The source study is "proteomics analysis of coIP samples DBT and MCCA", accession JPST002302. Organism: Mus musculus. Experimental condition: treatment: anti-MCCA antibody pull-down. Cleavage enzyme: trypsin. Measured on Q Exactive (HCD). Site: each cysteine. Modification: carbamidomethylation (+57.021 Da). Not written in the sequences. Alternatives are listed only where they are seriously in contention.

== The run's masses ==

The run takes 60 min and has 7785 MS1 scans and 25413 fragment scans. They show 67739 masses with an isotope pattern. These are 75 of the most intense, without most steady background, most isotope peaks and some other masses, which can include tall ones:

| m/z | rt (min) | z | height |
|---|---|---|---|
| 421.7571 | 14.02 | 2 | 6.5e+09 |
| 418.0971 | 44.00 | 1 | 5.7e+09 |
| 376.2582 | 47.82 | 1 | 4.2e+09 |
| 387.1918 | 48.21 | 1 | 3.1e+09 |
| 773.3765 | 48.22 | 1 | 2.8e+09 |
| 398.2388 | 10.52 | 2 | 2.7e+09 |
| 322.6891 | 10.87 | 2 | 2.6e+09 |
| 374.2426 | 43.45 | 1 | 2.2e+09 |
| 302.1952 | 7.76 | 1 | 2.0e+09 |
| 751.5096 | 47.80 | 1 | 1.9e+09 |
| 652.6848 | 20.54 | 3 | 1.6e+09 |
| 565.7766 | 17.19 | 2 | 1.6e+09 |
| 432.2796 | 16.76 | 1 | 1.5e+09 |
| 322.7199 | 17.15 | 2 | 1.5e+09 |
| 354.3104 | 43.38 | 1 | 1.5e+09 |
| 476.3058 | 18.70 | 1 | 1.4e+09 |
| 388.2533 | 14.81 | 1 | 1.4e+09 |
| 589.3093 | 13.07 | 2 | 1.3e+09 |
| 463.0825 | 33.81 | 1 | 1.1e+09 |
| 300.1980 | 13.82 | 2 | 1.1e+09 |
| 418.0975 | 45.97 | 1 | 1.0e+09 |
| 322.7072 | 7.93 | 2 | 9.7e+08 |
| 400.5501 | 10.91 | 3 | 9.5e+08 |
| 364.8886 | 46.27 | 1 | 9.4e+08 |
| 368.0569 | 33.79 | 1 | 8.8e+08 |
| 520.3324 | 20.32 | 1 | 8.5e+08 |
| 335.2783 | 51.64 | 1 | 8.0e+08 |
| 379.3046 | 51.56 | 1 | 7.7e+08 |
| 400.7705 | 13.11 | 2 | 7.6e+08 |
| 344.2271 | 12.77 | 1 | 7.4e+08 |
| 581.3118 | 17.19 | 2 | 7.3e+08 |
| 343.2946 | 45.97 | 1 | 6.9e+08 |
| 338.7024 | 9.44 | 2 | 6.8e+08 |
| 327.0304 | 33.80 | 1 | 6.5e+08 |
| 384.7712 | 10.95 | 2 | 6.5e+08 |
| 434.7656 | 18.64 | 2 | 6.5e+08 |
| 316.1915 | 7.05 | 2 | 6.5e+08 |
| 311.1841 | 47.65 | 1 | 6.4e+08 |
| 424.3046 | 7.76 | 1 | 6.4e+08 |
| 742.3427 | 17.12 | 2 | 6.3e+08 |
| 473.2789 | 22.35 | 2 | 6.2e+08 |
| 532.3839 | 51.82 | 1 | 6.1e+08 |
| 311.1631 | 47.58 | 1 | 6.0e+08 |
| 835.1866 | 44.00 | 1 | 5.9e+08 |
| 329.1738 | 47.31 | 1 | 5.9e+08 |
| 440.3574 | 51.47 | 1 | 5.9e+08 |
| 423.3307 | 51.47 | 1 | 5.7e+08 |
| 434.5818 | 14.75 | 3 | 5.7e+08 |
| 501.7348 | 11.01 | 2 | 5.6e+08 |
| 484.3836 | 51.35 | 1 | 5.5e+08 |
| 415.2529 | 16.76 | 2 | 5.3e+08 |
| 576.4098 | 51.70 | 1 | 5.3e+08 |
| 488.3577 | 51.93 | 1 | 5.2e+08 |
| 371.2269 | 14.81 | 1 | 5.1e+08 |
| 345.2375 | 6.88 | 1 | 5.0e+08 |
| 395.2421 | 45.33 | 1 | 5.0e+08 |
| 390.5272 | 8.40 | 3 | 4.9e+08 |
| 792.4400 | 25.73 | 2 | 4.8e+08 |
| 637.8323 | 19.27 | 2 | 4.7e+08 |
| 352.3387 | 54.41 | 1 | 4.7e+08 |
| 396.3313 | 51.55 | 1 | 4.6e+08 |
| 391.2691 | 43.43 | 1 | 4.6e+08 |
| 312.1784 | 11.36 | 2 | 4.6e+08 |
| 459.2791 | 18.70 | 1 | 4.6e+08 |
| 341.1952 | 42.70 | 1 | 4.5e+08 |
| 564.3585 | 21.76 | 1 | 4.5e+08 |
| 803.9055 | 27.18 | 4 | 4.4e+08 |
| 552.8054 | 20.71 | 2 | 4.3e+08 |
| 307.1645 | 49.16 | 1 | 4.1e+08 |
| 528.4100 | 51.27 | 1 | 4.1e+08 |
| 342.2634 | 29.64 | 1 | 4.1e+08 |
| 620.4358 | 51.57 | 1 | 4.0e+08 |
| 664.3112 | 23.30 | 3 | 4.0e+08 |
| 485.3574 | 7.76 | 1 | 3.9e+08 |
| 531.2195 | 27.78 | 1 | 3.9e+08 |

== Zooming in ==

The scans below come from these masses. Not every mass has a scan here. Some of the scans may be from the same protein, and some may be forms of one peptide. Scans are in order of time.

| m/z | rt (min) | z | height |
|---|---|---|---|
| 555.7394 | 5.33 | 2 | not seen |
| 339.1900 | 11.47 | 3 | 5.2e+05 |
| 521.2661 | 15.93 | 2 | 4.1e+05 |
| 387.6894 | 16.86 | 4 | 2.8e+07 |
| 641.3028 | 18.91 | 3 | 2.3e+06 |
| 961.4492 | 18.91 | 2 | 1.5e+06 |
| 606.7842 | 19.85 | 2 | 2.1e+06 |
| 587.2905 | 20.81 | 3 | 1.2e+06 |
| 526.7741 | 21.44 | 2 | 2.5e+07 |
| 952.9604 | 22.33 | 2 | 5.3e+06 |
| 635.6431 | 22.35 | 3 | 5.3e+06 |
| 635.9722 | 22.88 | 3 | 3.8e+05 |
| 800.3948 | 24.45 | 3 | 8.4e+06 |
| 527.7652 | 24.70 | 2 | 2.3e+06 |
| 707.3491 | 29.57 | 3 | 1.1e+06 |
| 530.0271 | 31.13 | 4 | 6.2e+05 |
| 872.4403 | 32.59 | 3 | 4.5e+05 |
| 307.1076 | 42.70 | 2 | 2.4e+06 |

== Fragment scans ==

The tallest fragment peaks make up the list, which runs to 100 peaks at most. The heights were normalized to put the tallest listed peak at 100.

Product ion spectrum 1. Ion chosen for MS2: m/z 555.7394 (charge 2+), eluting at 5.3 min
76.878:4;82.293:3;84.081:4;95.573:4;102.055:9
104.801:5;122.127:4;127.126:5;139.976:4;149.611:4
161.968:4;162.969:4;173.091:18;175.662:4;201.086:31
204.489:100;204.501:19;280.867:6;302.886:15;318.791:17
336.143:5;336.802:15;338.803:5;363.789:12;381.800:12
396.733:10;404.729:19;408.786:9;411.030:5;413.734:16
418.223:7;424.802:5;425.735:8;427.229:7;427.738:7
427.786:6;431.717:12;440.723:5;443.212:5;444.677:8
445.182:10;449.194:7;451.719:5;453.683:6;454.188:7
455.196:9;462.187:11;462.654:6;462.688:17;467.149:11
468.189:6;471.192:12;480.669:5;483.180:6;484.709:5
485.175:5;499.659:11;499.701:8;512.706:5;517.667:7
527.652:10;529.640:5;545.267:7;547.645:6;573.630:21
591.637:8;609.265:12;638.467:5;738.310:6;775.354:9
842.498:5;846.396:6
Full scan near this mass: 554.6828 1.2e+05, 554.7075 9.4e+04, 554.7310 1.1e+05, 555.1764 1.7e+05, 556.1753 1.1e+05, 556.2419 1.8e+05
Assigned peaks: no ion series assigned
Peptide: unassigned

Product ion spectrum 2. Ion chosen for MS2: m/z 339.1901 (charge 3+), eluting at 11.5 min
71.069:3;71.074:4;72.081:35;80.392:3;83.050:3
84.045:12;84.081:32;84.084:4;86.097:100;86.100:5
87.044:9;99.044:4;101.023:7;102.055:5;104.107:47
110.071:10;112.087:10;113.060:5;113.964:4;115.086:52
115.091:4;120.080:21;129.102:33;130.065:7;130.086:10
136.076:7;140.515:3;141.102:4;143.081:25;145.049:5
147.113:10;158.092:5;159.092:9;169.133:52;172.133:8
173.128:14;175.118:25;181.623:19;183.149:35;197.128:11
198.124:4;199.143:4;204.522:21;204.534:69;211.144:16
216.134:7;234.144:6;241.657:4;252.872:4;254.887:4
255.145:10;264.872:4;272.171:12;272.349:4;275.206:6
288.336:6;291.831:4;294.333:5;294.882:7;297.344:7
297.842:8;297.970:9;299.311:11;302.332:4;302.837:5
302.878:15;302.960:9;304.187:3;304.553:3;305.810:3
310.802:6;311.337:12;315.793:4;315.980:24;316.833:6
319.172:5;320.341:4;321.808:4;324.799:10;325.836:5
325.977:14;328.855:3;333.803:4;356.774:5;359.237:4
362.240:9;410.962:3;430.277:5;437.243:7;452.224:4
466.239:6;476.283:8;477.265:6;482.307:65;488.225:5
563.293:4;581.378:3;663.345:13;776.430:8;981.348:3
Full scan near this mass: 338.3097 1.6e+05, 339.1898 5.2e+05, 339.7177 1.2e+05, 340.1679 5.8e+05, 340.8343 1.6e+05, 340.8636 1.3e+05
Assigned peaks: 84.081 imm K-NH3; 86.097 imm L/I; 115.086 a2; 129.102 y1-H2O; 130.086 y1-NH3; 143.081 b2; 147.113 y1; 159.092 imm W; 181.623 y3++; 275.206 y2; 291.831 y7+++; 362.240 y3; 437.243 y7++; 477.265 y4; 663.345 y5; 776.430 y6
Peptide: AAPLWDSKK [99%]
From: 5'-AMP-activated protein kinase subunit gamma-1 (Prkag1, O54950) (or a close relative)

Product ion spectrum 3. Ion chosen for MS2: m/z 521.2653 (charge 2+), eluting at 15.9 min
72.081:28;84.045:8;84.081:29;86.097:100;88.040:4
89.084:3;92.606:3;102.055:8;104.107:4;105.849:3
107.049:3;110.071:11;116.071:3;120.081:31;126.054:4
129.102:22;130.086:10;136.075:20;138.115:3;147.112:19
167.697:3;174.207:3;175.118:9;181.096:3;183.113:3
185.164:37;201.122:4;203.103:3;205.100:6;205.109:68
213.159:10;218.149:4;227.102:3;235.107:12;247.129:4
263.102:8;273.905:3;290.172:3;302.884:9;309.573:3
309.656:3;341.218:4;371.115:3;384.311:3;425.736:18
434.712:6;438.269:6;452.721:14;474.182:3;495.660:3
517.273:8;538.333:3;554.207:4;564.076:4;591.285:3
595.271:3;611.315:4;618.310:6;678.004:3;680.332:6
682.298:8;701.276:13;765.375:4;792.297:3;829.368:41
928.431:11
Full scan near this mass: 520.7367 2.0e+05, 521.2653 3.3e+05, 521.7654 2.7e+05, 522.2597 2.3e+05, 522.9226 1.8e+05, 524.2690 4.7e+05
Assigned peaks: 72.081 imm V; 84.045 imm E-H2O; 84.081 imm K-NH3; 86.097 imm L/I; 102.055 imm E; 120.081 imm F; 129.102 y1-H2O; 130.086 y1-NH3; 147.112 y1; 185.164 a2; 201.122 y2-NH3; 213.159 b2; 218.149 y2; 235.107 int FS; 595.271 y5; 682.298 y6; 829.368 y7; 928.431 y8
Peptide: IVFSPEEAK + a sodium ion in place of a proton (+21.982 Da) (site open) [90%]
From: Succinate--CoA ligase [ADP-forming] subunit beta, mitochondrial (Sucla2, Q9Z2I9)

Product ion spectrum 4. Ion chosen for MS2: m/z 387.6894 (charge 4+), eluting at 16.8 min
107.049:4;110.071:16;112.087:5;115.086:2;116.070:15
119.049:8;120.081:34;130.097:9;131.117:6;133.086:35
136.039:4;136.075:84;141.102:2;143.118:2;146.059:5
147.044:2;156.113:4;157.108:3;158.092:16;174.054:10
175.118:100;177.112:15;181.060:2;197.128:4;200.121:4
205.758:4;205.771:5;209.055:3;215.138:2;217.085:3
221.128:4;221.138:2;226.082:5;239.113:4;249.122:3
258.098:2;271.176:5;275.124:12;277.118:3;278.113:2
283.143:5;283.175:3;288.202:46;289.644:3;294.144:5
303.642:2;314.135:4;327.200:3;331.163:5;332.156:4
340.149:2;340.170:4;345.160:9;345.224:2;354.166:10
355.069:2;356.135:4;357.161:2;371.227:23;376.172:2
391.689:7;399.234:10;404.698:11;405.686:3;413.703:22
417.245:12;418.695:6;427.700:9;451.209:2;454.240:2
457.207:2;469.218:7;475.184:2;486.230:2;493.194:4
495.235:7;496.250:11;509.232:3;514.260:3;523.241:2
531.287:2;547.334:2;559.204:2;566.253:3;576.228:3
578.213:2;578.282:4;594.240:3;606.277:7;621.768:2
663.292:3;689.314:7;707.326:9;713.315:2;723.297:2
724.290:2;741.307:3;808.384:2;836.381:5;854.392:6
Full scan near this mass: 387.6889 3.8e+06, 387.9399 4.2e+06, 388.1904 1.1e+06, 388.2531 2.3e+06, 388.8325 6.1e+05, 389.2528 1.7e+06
Assigned peaks: no ion series assigned
Peptide: no peptide assigned

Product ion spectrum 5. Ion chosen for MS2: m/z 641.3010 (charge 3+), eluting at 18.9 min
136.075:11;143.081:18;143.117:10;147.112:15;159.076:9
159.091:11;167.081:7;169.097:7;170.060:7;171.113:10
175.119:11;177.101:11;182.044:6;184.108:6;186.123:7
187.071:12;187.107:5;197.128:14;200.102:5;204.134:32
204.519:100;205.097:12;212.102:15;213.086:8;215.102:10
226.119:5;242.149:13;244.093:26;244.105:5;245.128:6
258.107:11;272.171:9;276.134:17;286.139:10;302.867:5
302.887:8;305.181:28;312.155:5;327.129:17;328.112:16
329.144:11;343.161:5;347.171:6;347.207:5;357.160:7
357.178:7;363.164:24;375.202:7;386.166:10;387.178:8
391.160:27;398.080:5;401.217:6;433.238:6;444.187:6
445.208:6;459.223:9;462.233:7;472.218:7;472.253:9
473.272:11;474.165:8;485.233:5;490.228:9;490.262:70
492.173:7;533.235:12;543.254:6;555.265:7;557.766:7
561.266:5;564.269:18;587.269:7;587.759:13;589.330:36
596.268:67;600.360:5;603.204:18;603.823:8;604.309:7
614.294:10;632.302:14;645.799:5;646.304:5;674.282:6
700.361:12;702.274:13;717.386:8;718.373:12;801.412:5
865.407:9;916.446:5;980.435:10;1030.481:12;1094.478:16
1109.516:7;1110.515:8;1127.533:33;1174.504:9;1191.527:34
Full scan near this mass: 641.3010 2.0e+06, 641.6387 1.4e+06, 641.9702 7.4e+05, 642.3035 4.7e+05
Assigned peaks: 143.081 b2; 147.112 y1; 186.123 y2-H2O; 187.107 y2-NH3; 204.134 y2; 242.149 b3; 244.093 int DAG; 276.134 int AGF; 286.139 int AVD; 305.181 y3; 327.129 int PND; 343.161 int VDAG; 357.178 b4; 375.202 int AGFV; 391.160 int DAGF; 401.217 int GFVP; 433.238 y4; 472.253 y5-H2O; 474.165 int PNDM[+15.9949]; 485.233 b6; 490.262 y5; 564.269 y11-CH4SO++; 587.269 y11-H2O++; 587.759 y11-NH3++; 589.330 y6; 596.268 y11++; 603.204 int PNDM[+15.9949]Q[+0.9840]; 604.309 a7; 614.294 b7-H2O; 632.302 b7; 645.799 y12++; 646.304 y12++ 13C; 700.361 y7-H2O; 702.274 int PNDM[+15.9949]Q[+0.9840]V; 718.373 y7; 801.412 y8-CH4SO; 865.407 y8; 980.435 y9; 1030.481 y10-CH4SO; 1094.478 y10; 1127.533 y11-CH4SO; 1174.504 y11-NH3; 1191.527 y11
Peptide: AAVDAGFVPNDM[+15.9949]Q[+0.9840]VGQTGK [90%]; alternatively AAVDAGFVPN[+0.9840]DM[+15.9949]QVGQTGK [10%]
From: Electron transfer flavoprotein subunit alpha, mitochondrial (Etfa, Q99LC5)

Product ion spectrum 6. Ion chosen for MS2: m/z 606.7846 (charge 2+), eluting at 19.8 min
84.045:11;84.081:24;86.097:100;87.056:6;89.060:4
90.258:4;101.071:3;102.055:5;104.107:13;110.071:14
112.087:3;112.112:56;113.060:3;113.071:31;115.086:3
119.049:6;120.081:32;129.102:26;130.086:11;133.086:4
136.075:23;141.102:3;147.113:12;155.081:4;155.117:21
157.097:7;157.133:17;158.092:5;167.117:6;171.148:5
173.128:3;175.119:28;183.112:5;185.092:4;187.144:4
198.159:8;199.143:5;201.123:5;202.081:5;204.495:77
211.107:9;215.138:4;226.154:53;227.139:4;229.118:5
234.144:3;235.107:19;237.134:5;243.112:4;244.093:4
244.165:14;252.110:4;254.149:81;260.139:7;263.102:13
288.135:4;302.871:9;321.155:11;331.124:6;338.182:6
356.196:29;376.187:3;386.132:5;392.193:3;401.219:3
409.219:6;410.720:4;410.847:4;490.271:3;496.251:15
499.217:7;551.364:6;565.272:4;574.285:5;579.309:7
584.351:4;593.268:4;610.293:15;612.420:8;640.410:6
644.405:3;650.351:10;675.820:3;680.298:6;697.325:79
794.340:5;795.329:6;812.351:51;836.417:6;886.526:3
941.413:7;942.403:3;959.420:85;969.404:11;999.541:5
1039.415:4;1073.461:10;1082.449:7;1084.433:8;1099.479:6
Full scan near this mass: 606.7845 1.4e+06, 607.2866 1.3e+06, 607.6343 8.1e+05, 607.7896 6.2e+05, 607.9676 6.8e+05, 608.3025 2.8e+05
Assigned peaks: 86.097 imm L/I; 87.056 imm N; 112.087 imm R-NH3; 112.112 a1; 120.081 imm F; 136.075 imm Y; 158.092 y1-NH3; 175.119 y1; 202.081 int SN; 226.154 a2; 235.107 int AY; 254.149 b2; 263.102 int FD; 321.155 y2-NH3; 338.182 y2; 392.193 y3-NH3; 401.219 b3; 409.219 y3; 496.251 y4; 499.217 b4-NH3; 593.268 y5-NH3; 610.293 y5; 680.298 y6-NH3; 697.325 y6; 794.340 y7-H2O; 795.329 y7-NH3; 812.351 y7; 941.413 y8-H2O; 959.420 y8; 1073.461 y9
Peptide: [+26.0157]-INFDSNSAYR [50%]
From: Succinate--CoA ligase [ADP-forming] subunit beta, mitochondrial (Sucla2, Q9Z2I9), if the peptide is right

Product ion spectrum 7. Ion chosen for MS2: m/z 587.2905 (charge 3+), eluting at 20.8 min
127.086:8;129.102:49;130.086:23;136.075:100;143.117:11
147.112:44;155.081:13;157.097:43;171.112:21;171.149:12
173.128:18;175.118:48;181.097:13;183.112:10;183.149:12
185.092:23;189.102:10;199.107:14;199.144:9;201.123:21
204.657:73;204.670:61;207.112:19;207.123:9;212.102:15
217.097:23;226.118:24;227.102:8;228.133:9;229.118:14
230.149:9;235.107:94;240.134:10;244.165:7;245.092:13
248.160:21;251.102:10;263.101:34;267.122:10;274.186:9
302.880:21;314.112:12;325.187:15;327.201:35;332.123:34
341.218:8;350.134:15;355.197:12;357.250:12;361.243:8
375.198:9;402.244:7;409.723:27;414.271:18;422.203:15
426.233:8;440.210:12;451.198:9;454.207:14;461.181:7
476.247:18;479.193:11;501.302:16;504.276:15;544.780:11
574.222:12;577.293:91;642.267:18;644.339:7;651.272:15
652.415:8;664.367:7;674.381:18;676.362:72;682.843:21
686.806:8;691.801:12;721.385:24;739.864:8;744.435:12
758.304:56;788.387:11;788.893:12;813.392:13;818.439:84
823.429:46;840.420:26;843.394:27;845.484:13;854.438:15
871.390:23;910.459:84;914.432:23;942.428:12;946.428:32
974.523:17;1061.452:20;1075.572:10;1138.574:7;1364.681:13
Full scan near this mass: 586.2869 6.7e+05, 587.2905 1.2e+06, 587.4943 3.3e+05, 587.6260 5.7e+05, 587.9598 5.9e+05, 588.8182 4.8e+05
Assigned peaks: 129.102 y1-H2O; 130.086 y1-NH3; 136.075 imm Y; 147.112 y1; 157.097 a2; 185.092 b2; 226.118 int APG; 355.197 int SGPL; 357.250 y3; 409.723 y8++; 414.271 y4; 501.302 y5; 574.222 int PNPE[+21.9819]N; 664.367 y6; 682.843 y13++; 721.385 y7; 739.864 y14++; 758.304 b7; 788.387 y15++; 788.893 y15++ 13C; 818.439 y8; 843.394 a8; 871.390 b8; 914.432 a9; 942.428 b9; 1364.681 y13
Peptide: SPPNPENIAPGYSGPLK with a sodium ion in place of a proton (+21.982 Da) (unlocalised) [90%]
From: Myozenin-2 (Myoz2, Q9JJW5)

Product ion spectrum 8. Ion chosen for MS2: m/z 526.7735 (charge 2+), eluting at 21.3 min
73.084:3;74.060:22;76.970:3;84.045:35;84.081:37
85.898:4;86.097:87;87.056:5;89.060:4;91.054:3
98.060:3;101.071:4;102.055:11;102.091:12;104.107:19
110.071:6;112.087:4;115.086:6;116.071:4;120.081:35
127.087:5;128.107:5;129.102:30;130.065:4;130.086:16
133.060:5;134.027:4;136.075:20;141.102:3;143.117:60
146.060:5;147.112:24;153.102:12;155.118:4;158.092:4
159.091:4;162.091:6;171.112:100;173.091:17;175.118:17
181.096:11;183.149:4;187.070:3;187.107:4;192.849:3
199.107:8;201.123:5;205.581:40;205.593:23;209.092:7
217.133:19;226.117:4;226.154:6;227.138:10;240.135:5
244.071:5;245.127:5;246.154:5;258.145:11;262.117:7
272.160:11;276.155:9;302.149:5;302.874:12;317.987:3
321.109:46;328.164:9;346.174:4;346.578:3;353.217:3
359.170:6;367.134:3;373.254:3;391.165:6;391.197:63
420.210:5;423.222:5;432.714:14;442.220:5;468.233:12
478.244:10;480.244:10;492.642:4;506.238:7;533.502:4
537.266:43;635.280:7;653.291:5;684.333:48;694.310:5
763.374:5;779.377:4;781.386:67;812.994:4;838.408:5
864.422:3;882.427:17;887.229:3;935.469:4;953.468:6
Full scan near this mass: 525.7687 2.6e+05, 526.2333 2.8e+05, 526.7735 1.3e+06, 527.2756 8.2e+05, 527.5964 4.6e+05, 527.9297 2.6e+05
Assigned peaks: 74.060 imm T; 84.045 imm E-H2O; 84.081 imm K-NH3; 102.055 imm E; 120.081 imm F; 129.102 y1-H2O; 130.086 y1-NH3; 143.117 a2; 147.112 y1; 153.102 b2-H2O; 171.112 b2; 173.091 int AT; 181.096 int TP-H2O; 199.107 int TP; 217.133 int PF-CO; 245.127 int PF; 258.145 y2-H2O; 262.117 int FGG; 272.160 b3; 276.155 y2; 302.149 int PFG; 328.164 int TPF-H2O; 346.174 int TPF; 359.170 int PFGG; 391.197 y7++; 423.222 y3; 432.714 y8-H2O++; 468.233 y9-H2O++; 480.244 y4; 506.238 int PFGGF; 537.266 y5; 635.280 int PFGGFE; 684.333 y6; 763.374 y7-H2O; 781.386 y7; 864.422 y8-H2O; 882.427 y8; 953.468 y9
Peptide: VATPFGGFEK [99%]
From: Myozenin-2 (Myoz2, Q9JJW5)

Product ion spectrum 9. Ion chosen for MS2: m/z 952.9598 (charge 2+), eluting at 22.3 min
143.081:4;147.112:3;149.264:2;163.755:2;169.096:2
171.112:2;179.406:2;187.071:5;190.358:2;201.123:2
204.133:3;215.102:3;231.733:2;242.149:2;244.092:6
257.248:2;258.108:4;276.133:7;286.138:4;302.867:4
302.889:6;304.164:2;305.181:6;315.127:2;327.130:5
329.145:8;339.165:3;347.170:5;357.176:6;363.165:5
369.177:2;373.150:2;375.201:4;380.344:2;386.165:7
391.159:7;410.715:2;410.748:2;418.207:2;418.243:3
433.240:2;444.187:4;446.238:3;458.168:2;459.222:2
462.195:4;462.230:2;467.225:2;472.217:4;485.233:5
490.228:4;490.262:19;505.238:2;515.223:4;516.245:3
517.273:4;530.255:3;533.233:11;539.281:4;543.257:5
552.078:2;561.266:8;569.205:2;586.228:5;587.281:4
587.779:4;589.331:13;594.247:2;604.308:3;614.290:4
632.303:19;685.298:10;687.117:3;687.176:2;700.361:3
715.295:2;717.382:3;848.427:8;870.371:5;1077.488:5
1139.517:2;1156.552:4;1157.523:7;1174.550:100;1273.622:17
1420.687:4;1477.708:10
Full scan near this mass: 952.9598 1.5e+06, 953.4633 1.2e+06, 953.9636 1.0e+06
Against scan 5, this peptide measures about 16.98 Da lighter. The peaks in common include scan 5's b6, b7, y1, y2, y3, y4, y5 and y6. Shifted by that mass, divided by the ion's charge: that scan's y8 to 848.427, y10 to 1077.488, y11 to 1174.550, y11++ to 587.779.
Assigned peaks: 143.081 b2; 147.112 y1; 171.112 int AV; 187.071 int DA; 204.133 y2; 215.102 int VD; 242.149 b3; 244.092 int DAG; 276.133 int AGF; 286.138 int AVD; 304.164 int GFV; 305.181 y3; 327.130 int PND; 339.165 b4-H2O; 357.176 b4; 375.201 int AGFV; 391.159 int DAGF; 433.240 y4; 458.168 int PNDM; 467.225 b6-H2O; 485.233 b6; 490.262 y5; 586.228 int PNDMQ; 587.779 y11++; 589.331 y6; 604.308 a7; 614.290 b7-H2O; 632.303 b7; 685.298 int PNDMQV; 700.361 y7-NH3; 717.382 y7; 848.427 y8; 1077.488 y10; 1157.523 y11-NH3; 1174.550 y11; 1273.622 y12; 1420.687 y13; 1477.708 y14
Peptide: AAVDAGFVPNDMQVGQTGK [99%]
From: Electron transfer flavoprotein subunit alpha, mitochondrial (Etfa, Q99LC5)

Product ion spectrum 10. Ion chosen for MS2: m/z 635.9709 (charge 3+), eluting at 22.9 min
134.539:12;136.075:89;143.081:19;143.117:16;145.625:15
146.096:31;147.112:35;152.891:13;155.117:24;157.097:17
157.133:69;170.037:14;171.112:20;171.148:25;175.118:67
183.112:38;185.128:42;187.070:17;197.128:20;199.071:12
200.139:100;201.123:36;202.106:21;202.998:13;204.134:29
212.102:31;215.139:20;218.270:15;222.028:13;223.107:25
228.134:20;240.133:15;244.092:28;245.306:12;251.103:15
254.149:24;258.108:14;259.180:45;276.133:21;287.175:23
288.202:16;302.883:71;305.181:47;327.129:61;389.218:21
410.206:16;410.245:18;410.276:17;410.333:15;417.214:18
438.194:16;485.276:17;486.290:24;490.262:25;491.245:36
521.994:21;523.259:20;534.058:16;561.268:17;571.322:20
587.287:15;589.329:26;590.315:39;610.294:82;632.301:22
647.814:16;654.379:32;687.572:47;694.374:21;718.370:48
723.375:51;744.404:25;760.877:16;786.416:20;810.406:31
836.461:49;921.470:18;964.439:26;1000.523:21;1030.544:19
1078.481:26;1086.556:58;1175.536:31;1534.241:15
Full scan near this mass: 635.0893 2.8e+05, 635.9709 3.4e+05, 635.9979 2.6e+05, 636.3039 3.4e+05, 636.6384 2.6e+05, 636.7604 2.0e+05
Against scan 9, the neutral mass is about 0.99 Da heavier. Shared peaks include that scan's b2, b7, y1, y2 and y3. Shifted by that mass: scan 9's y5 to 491.245, y6 to 590.315, y7 to 718.370, y10 to 1078.481, y11 to 1175.536.
Assigned peaks: 143.081 b2; 147.112 y1; 204.134 y2; 305.181 y3; 410.206 b5-H2O; 491.245 y5; 590.315 y6; 632.301 b7; 718.370 y7; 810.406 b9-H2O; 964.439 y9; 1078.481 y10; 1175.536 y11
Peptide: AAVDAGFVPNDMQVGQ[+0.9840]TGK [80%]; alternatively AAVDAGFVPNDMQ[+0.9840]VGQTGK [15%]
From: Electron transfer flavoprotein subunit alpha, mitochondrial (Etfa, Q99LC5)

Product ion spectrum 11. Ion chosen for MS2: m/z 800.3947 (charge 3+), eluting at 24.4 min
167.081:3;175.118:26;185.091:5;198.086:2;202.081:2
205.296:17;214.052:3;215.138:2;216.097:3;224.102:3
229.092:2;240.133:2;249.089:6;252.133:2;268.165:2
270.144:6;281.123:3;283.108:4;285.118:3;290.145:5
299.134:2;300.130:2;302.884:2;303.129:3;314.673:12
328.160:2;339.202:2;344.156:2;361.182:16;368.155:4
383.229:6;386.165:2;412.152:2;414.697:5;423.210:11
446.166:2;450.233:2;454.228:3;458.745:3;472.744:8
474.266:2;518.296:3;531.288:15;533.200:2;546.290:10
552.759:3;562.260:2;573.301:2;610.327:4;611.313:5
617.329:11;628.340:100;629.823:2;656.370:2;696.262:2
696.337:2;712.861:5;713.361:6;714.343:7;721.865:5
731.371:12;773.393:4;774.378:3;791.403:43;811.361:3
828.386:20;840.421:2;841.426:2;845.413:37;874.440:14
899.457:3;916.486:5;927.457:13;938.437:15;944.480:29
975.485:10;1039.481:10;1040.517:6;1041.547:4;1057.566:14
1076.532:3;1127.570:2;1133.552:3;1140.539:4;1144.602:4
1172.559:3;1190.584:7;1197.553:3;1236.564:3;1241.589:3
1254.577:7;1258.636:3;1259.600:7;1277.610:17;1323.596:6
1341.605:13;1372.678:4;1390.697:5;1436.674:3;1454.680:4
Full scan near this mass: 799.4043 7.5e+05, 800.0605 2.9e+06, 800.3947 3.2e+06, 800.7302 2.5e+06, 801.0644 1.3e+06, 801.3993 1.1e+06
Assigned peaks: 175.118 y1; 252.133 b3; 562.260 b7-NH3; 629.823 y12++; 1140.539 b12; 1197.553 b13; 1258.636 y12
Peptide: GPPGVNGTQGFQGCPGQRGVKGSR isolated at M+1 [25%]; alternatively GPPGVN[+0.9840]GTQGFQGCPGQRGVKGSR [5%]
From: Collagen, type VI, alpha 3 (Col6a3, J3QQ16), if the peptide is right

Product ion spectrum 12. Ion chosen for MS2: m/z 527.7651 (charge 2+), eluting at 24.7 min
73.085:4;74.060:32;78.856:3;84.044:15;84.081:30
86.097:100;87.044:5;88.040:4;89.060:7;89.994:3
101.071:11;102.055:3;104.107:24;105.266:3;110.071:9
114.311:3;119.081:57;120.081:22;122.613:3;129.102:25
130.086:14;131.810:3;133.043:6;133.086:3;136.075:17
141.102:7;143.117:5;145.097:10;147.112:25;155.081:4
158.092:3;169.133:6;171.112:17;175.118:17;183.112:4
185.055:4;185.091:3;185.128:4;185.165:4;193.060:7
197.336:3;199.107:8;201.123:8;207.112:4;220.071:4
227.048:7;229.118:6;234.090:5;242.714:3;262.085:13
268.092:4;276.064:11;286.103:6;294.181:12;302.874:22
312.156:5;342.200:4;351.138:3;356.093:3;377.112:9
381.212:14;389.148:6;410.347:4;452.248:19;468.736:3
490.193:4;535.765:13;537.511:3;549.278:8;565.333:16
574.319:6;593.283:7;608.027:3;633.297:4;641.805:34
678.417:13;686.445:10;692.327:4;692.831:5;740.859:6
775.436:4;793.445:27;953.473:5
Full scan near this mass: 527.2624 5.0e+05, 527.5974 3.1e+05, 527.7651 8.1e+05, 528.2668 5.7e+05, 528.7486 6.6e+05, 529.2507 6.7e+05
Assigned peaks: 74.060 a1; 84.081 imm K-NH3; 86.097 imm L/I; 88.040 imm D; 120.081 imm F; 129.102 y1-H2O; 130.086 y1-NH3; 133.043 imm C(cam); 147.112 y1; 234.090 a2; 262.085 b2; 294.181 y2; 342.200 int DLL; 377.112 b3; 381.212 y3; 389.148 int CDL; 452.248 y4; 490.193 b4; 565.333 y5; 678.417 y6; 775.436 y7-H2O; 793.445 y7; 953.473 y8
Peptide: TCDLLASFK [99%]
From: Serpin B6 (Serpinb6, Q60854)

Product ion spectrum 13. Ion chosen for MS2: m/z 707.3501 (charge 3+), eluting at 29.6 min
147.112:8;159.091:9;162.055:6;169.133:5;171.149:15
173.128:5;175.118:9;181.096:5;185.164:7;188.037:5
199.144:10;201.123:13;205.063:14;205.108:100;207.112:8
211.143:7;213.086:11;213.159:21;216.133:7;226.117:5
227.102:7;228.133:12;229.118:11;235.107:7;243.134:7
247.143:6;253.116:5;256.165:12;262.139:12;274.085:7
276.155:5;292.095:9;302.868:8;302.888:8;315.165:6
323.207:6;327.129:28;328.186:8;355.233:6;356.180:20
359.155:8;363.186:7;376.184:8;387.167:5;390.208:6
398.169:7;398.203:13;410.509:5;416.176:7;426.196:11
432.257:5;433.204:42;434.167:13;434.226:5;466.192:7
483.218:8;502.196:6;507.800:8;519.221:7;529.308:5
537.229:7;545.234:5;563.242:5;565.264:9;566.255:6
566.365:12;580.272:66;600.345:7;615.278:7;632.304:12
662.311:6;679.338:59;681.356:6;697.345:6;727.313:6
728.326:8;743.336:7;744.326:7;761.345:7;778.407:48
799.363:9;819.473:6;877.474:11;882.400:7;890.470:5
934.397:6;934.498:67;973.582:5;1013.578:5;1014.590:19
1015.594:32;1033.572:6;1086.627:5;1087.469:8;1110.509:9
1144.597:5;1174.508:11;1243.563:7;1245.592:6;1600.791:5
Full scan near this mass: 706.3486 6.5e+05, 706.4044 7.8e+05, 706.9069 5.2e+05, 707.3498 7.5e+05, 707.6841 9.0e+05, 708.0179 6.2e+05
Assigned peaks: 147.112 y1; 205.063 b2; 256.165 int VGV; 262.139 y2; 274.085 b3-H2O; 292.095 b3; 315.165 int SLN; 327.129 int PDN; 355.233 int VGVV; 359.155 y3-NH3; 376.184 y3; 387.167 b4-H2O; 416.176 y4-NH3; 426.196 int PDNV; 433.204 y4; 434.167 int FGND; 483.218 int PDNVG; 502.196 b5-NH3; 519.221 b5; 563.242 y5-NH3; 580.272 y5; 615.278 b6-NH3; 632.304 b6; 662.311 y6-NH3; 679.338 y6; 697.345 b7-CH4SO; 743.336 b7-H2O; 744.326 b7-NH3; 761.345 b7; 778.407 y7; 877.474 y8; 934.498 y9; 1033.572 y10; 1087.469 b10; 1243.563 b12
Peptide: GM[+15.9949]SLNLEPDNVGVVVFGNDK [99%]
From: ATP synthase F(1) complex subunit alpha, mitochondrial (Atp5f1a, Q03265)

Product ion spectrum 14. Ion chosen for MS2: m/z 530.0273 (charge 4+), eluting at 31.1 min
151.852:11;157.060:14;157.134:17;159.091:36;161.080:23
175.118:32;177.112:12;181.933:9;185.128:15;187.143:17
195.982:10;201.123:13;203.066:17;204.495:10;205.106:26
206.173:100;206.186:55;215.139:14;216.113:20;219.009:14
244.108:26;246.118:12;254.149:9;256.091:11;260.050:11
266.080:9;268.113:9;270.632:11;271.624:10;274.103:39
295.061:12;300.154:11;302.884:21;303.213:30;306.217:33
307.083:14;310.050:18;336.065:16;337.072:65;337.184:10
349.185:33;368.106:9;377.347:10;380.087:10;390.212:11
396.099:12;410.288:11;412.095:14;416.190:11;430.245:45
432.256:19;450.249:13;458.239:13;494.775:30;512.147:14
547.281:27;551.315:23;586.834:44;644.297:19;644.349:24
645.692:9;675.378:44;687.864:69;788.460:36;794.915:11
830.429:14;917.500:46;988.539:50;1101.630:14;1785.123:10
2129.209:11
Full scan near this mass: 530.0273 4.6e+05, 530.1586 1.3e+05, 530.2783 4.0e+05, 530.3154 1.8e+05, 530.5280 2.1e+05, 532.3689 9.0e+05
Assigned peaks: 157.134 int AL-CO; 159.091 imm W; 175.118 y1; 185.128 int AL; 187.143 a2; 203.066 int SD; 215.139 b2; 216.113 int GW-CO; 244.108 int GW; 254.149 b3-H2O; 256.091 int SDA-H2O; 274.103 int SDA; 300.154 int DAL; 303.213 y2; 416.190 int TGWA; 430.245 a4; 432.256 y3; 450.249 y7-H2O++; 458.239 b4; 494.775 y8++; 547.281 y4; 551.315 y9++; 586.834 y10++; 644.297 b6; 644.349 y11++; 675.378 y5; 687.864 y12++; 788.460 y6; 794.915 y14++; 830.429 y15++; 917.500 y7; 988.539 y8; 1101.630 y9
Peptide: LTGWADVSDALAELKDEKR [99%]
From: Solute carrier family 2, facilitated glucose transporter member 4 (Slc2a4, P14142)

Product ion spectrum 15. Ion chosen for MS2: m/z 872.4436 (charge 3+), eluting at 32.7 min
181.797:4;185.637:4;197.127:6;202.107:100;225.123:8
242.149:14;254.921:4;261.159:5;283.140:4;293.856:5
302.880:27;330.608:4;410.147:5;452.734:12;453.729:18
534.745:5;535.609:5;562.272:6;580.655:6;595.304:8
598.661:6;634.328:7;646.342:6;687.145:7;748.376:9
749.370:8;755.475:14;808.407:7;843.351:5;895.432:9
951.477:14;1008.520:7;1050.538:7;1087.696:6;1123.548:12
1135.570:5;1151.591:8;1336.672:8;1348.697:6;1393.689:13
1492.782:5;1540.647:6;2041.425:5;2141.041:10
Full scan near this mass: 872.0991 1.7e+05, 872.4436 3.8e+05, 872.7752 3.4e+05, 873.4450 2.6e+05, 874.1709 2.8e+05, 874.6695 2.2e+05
Assigned peaks: 283.140 int PAN; 562.272 b11++; 595.304 y5; 634.328 b7; 748.376 b8; 895.432 b9; 951.477 y8; 1008.520 b10; 1050.538 y9; 1123.548 b11; 1151.591 y10; 1336.672 b14; 1393.689 b15; 1492.782 y15
Peptide: LHGGTPANFLDVGGGATVQ[+0.9840]QVTEAFK [50%]; alternatively LHGGTPANFLDVGGGATVQQ[+0.9840]VTEAFK [40%]
From: Succinate--CoA ligase [ADP-forming] subunit beta, mitochondrial (Sucla2, Q9Z2I9)

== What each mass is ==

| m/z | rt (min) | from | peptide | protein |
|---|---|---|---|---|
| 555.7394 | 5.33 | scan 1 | unknown | - |
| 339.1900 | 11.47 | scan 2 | AAPLWDSKK | Prkag1 (or a close relative) |
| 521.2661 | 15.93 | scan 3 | IVFSPEEAK with a sodium ion in place of a proton (+21.982 Da); the site is not settled | Sucla2 |
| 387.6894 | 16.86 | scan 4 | unknown | - |
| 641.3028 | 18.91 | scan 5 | AAVDAGFVPNDM[+15.9949]Q[+0.9840]VGQTGK (site uncertain) | Etfa |
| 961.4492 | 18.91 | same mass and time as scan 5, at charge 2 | AAVDAGFVPNDM[+15.9949]Q[+0.9840]VGQTGK (site uncertain) | Etfa |
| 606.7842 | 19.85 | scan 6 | [+26.0157]-INFDSNSAYR (uncertain) | Sucla2, if the peptide is right |
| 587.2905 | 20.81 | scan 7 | SPPNPENIAPGYSGPLK with a sodium ion in place of a proton (+21.982 Da) (unlocalised) | Myoz2 |
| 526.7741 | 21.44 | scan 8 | VATPFGGFEK | Myoz2 |
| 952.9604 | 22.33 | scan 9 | AAVDAGFVPNDMQVGQTGK | Etfa |
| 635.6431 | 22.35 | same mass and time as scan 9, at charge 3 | AAVDAGFVPNDMQVGQTGK | Etfa |
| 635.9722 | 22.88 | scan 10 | AAVDAGFVPNDMQVGQ[+0.9840]TGK (site uncertain) | Etfa |
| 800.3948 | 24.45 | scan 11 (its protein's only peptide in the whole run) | GPPGVNGTQGFQGCPGQRGVKGSR isolated at M+1 (only a guess) | Col6a3, if the peptide is right (rests on one peptide) |
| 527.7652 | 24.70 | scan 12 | TCDLLASFK | Serpinb6 |
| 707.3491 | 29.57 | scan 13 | GM[+15.9949]SLNLEPDNVGVVVFGNDK | Atp5f1a |
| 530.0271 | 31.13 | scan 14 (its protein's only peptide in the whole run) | LTGWADVSDALAELKDEKR | Slc2a4 (rests on one peptide) |
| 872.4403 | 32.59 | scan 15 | LHGGTPANFLDVGGGATVQ[+0.9840]QVTEAFK (site uncertain) | Sucla2 |
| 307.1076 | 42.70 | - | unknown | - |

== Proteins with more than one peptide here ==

- Scans 3 and 15: 2 peptides of Succinate--CoA ligase [ADP-forming] subunit beta, mitochondrial (Sucla2, Q9Z2I9). These scans cover residues 121-129 and 337-362 of its 463 residues. Scan 6 may belong here too.
- Scans 7 and 8: 2 peptides of Myozenin-2 (Myoz2, Q9JJW5). These scans cover residues 116-132 and 188-197 of its 264 residues.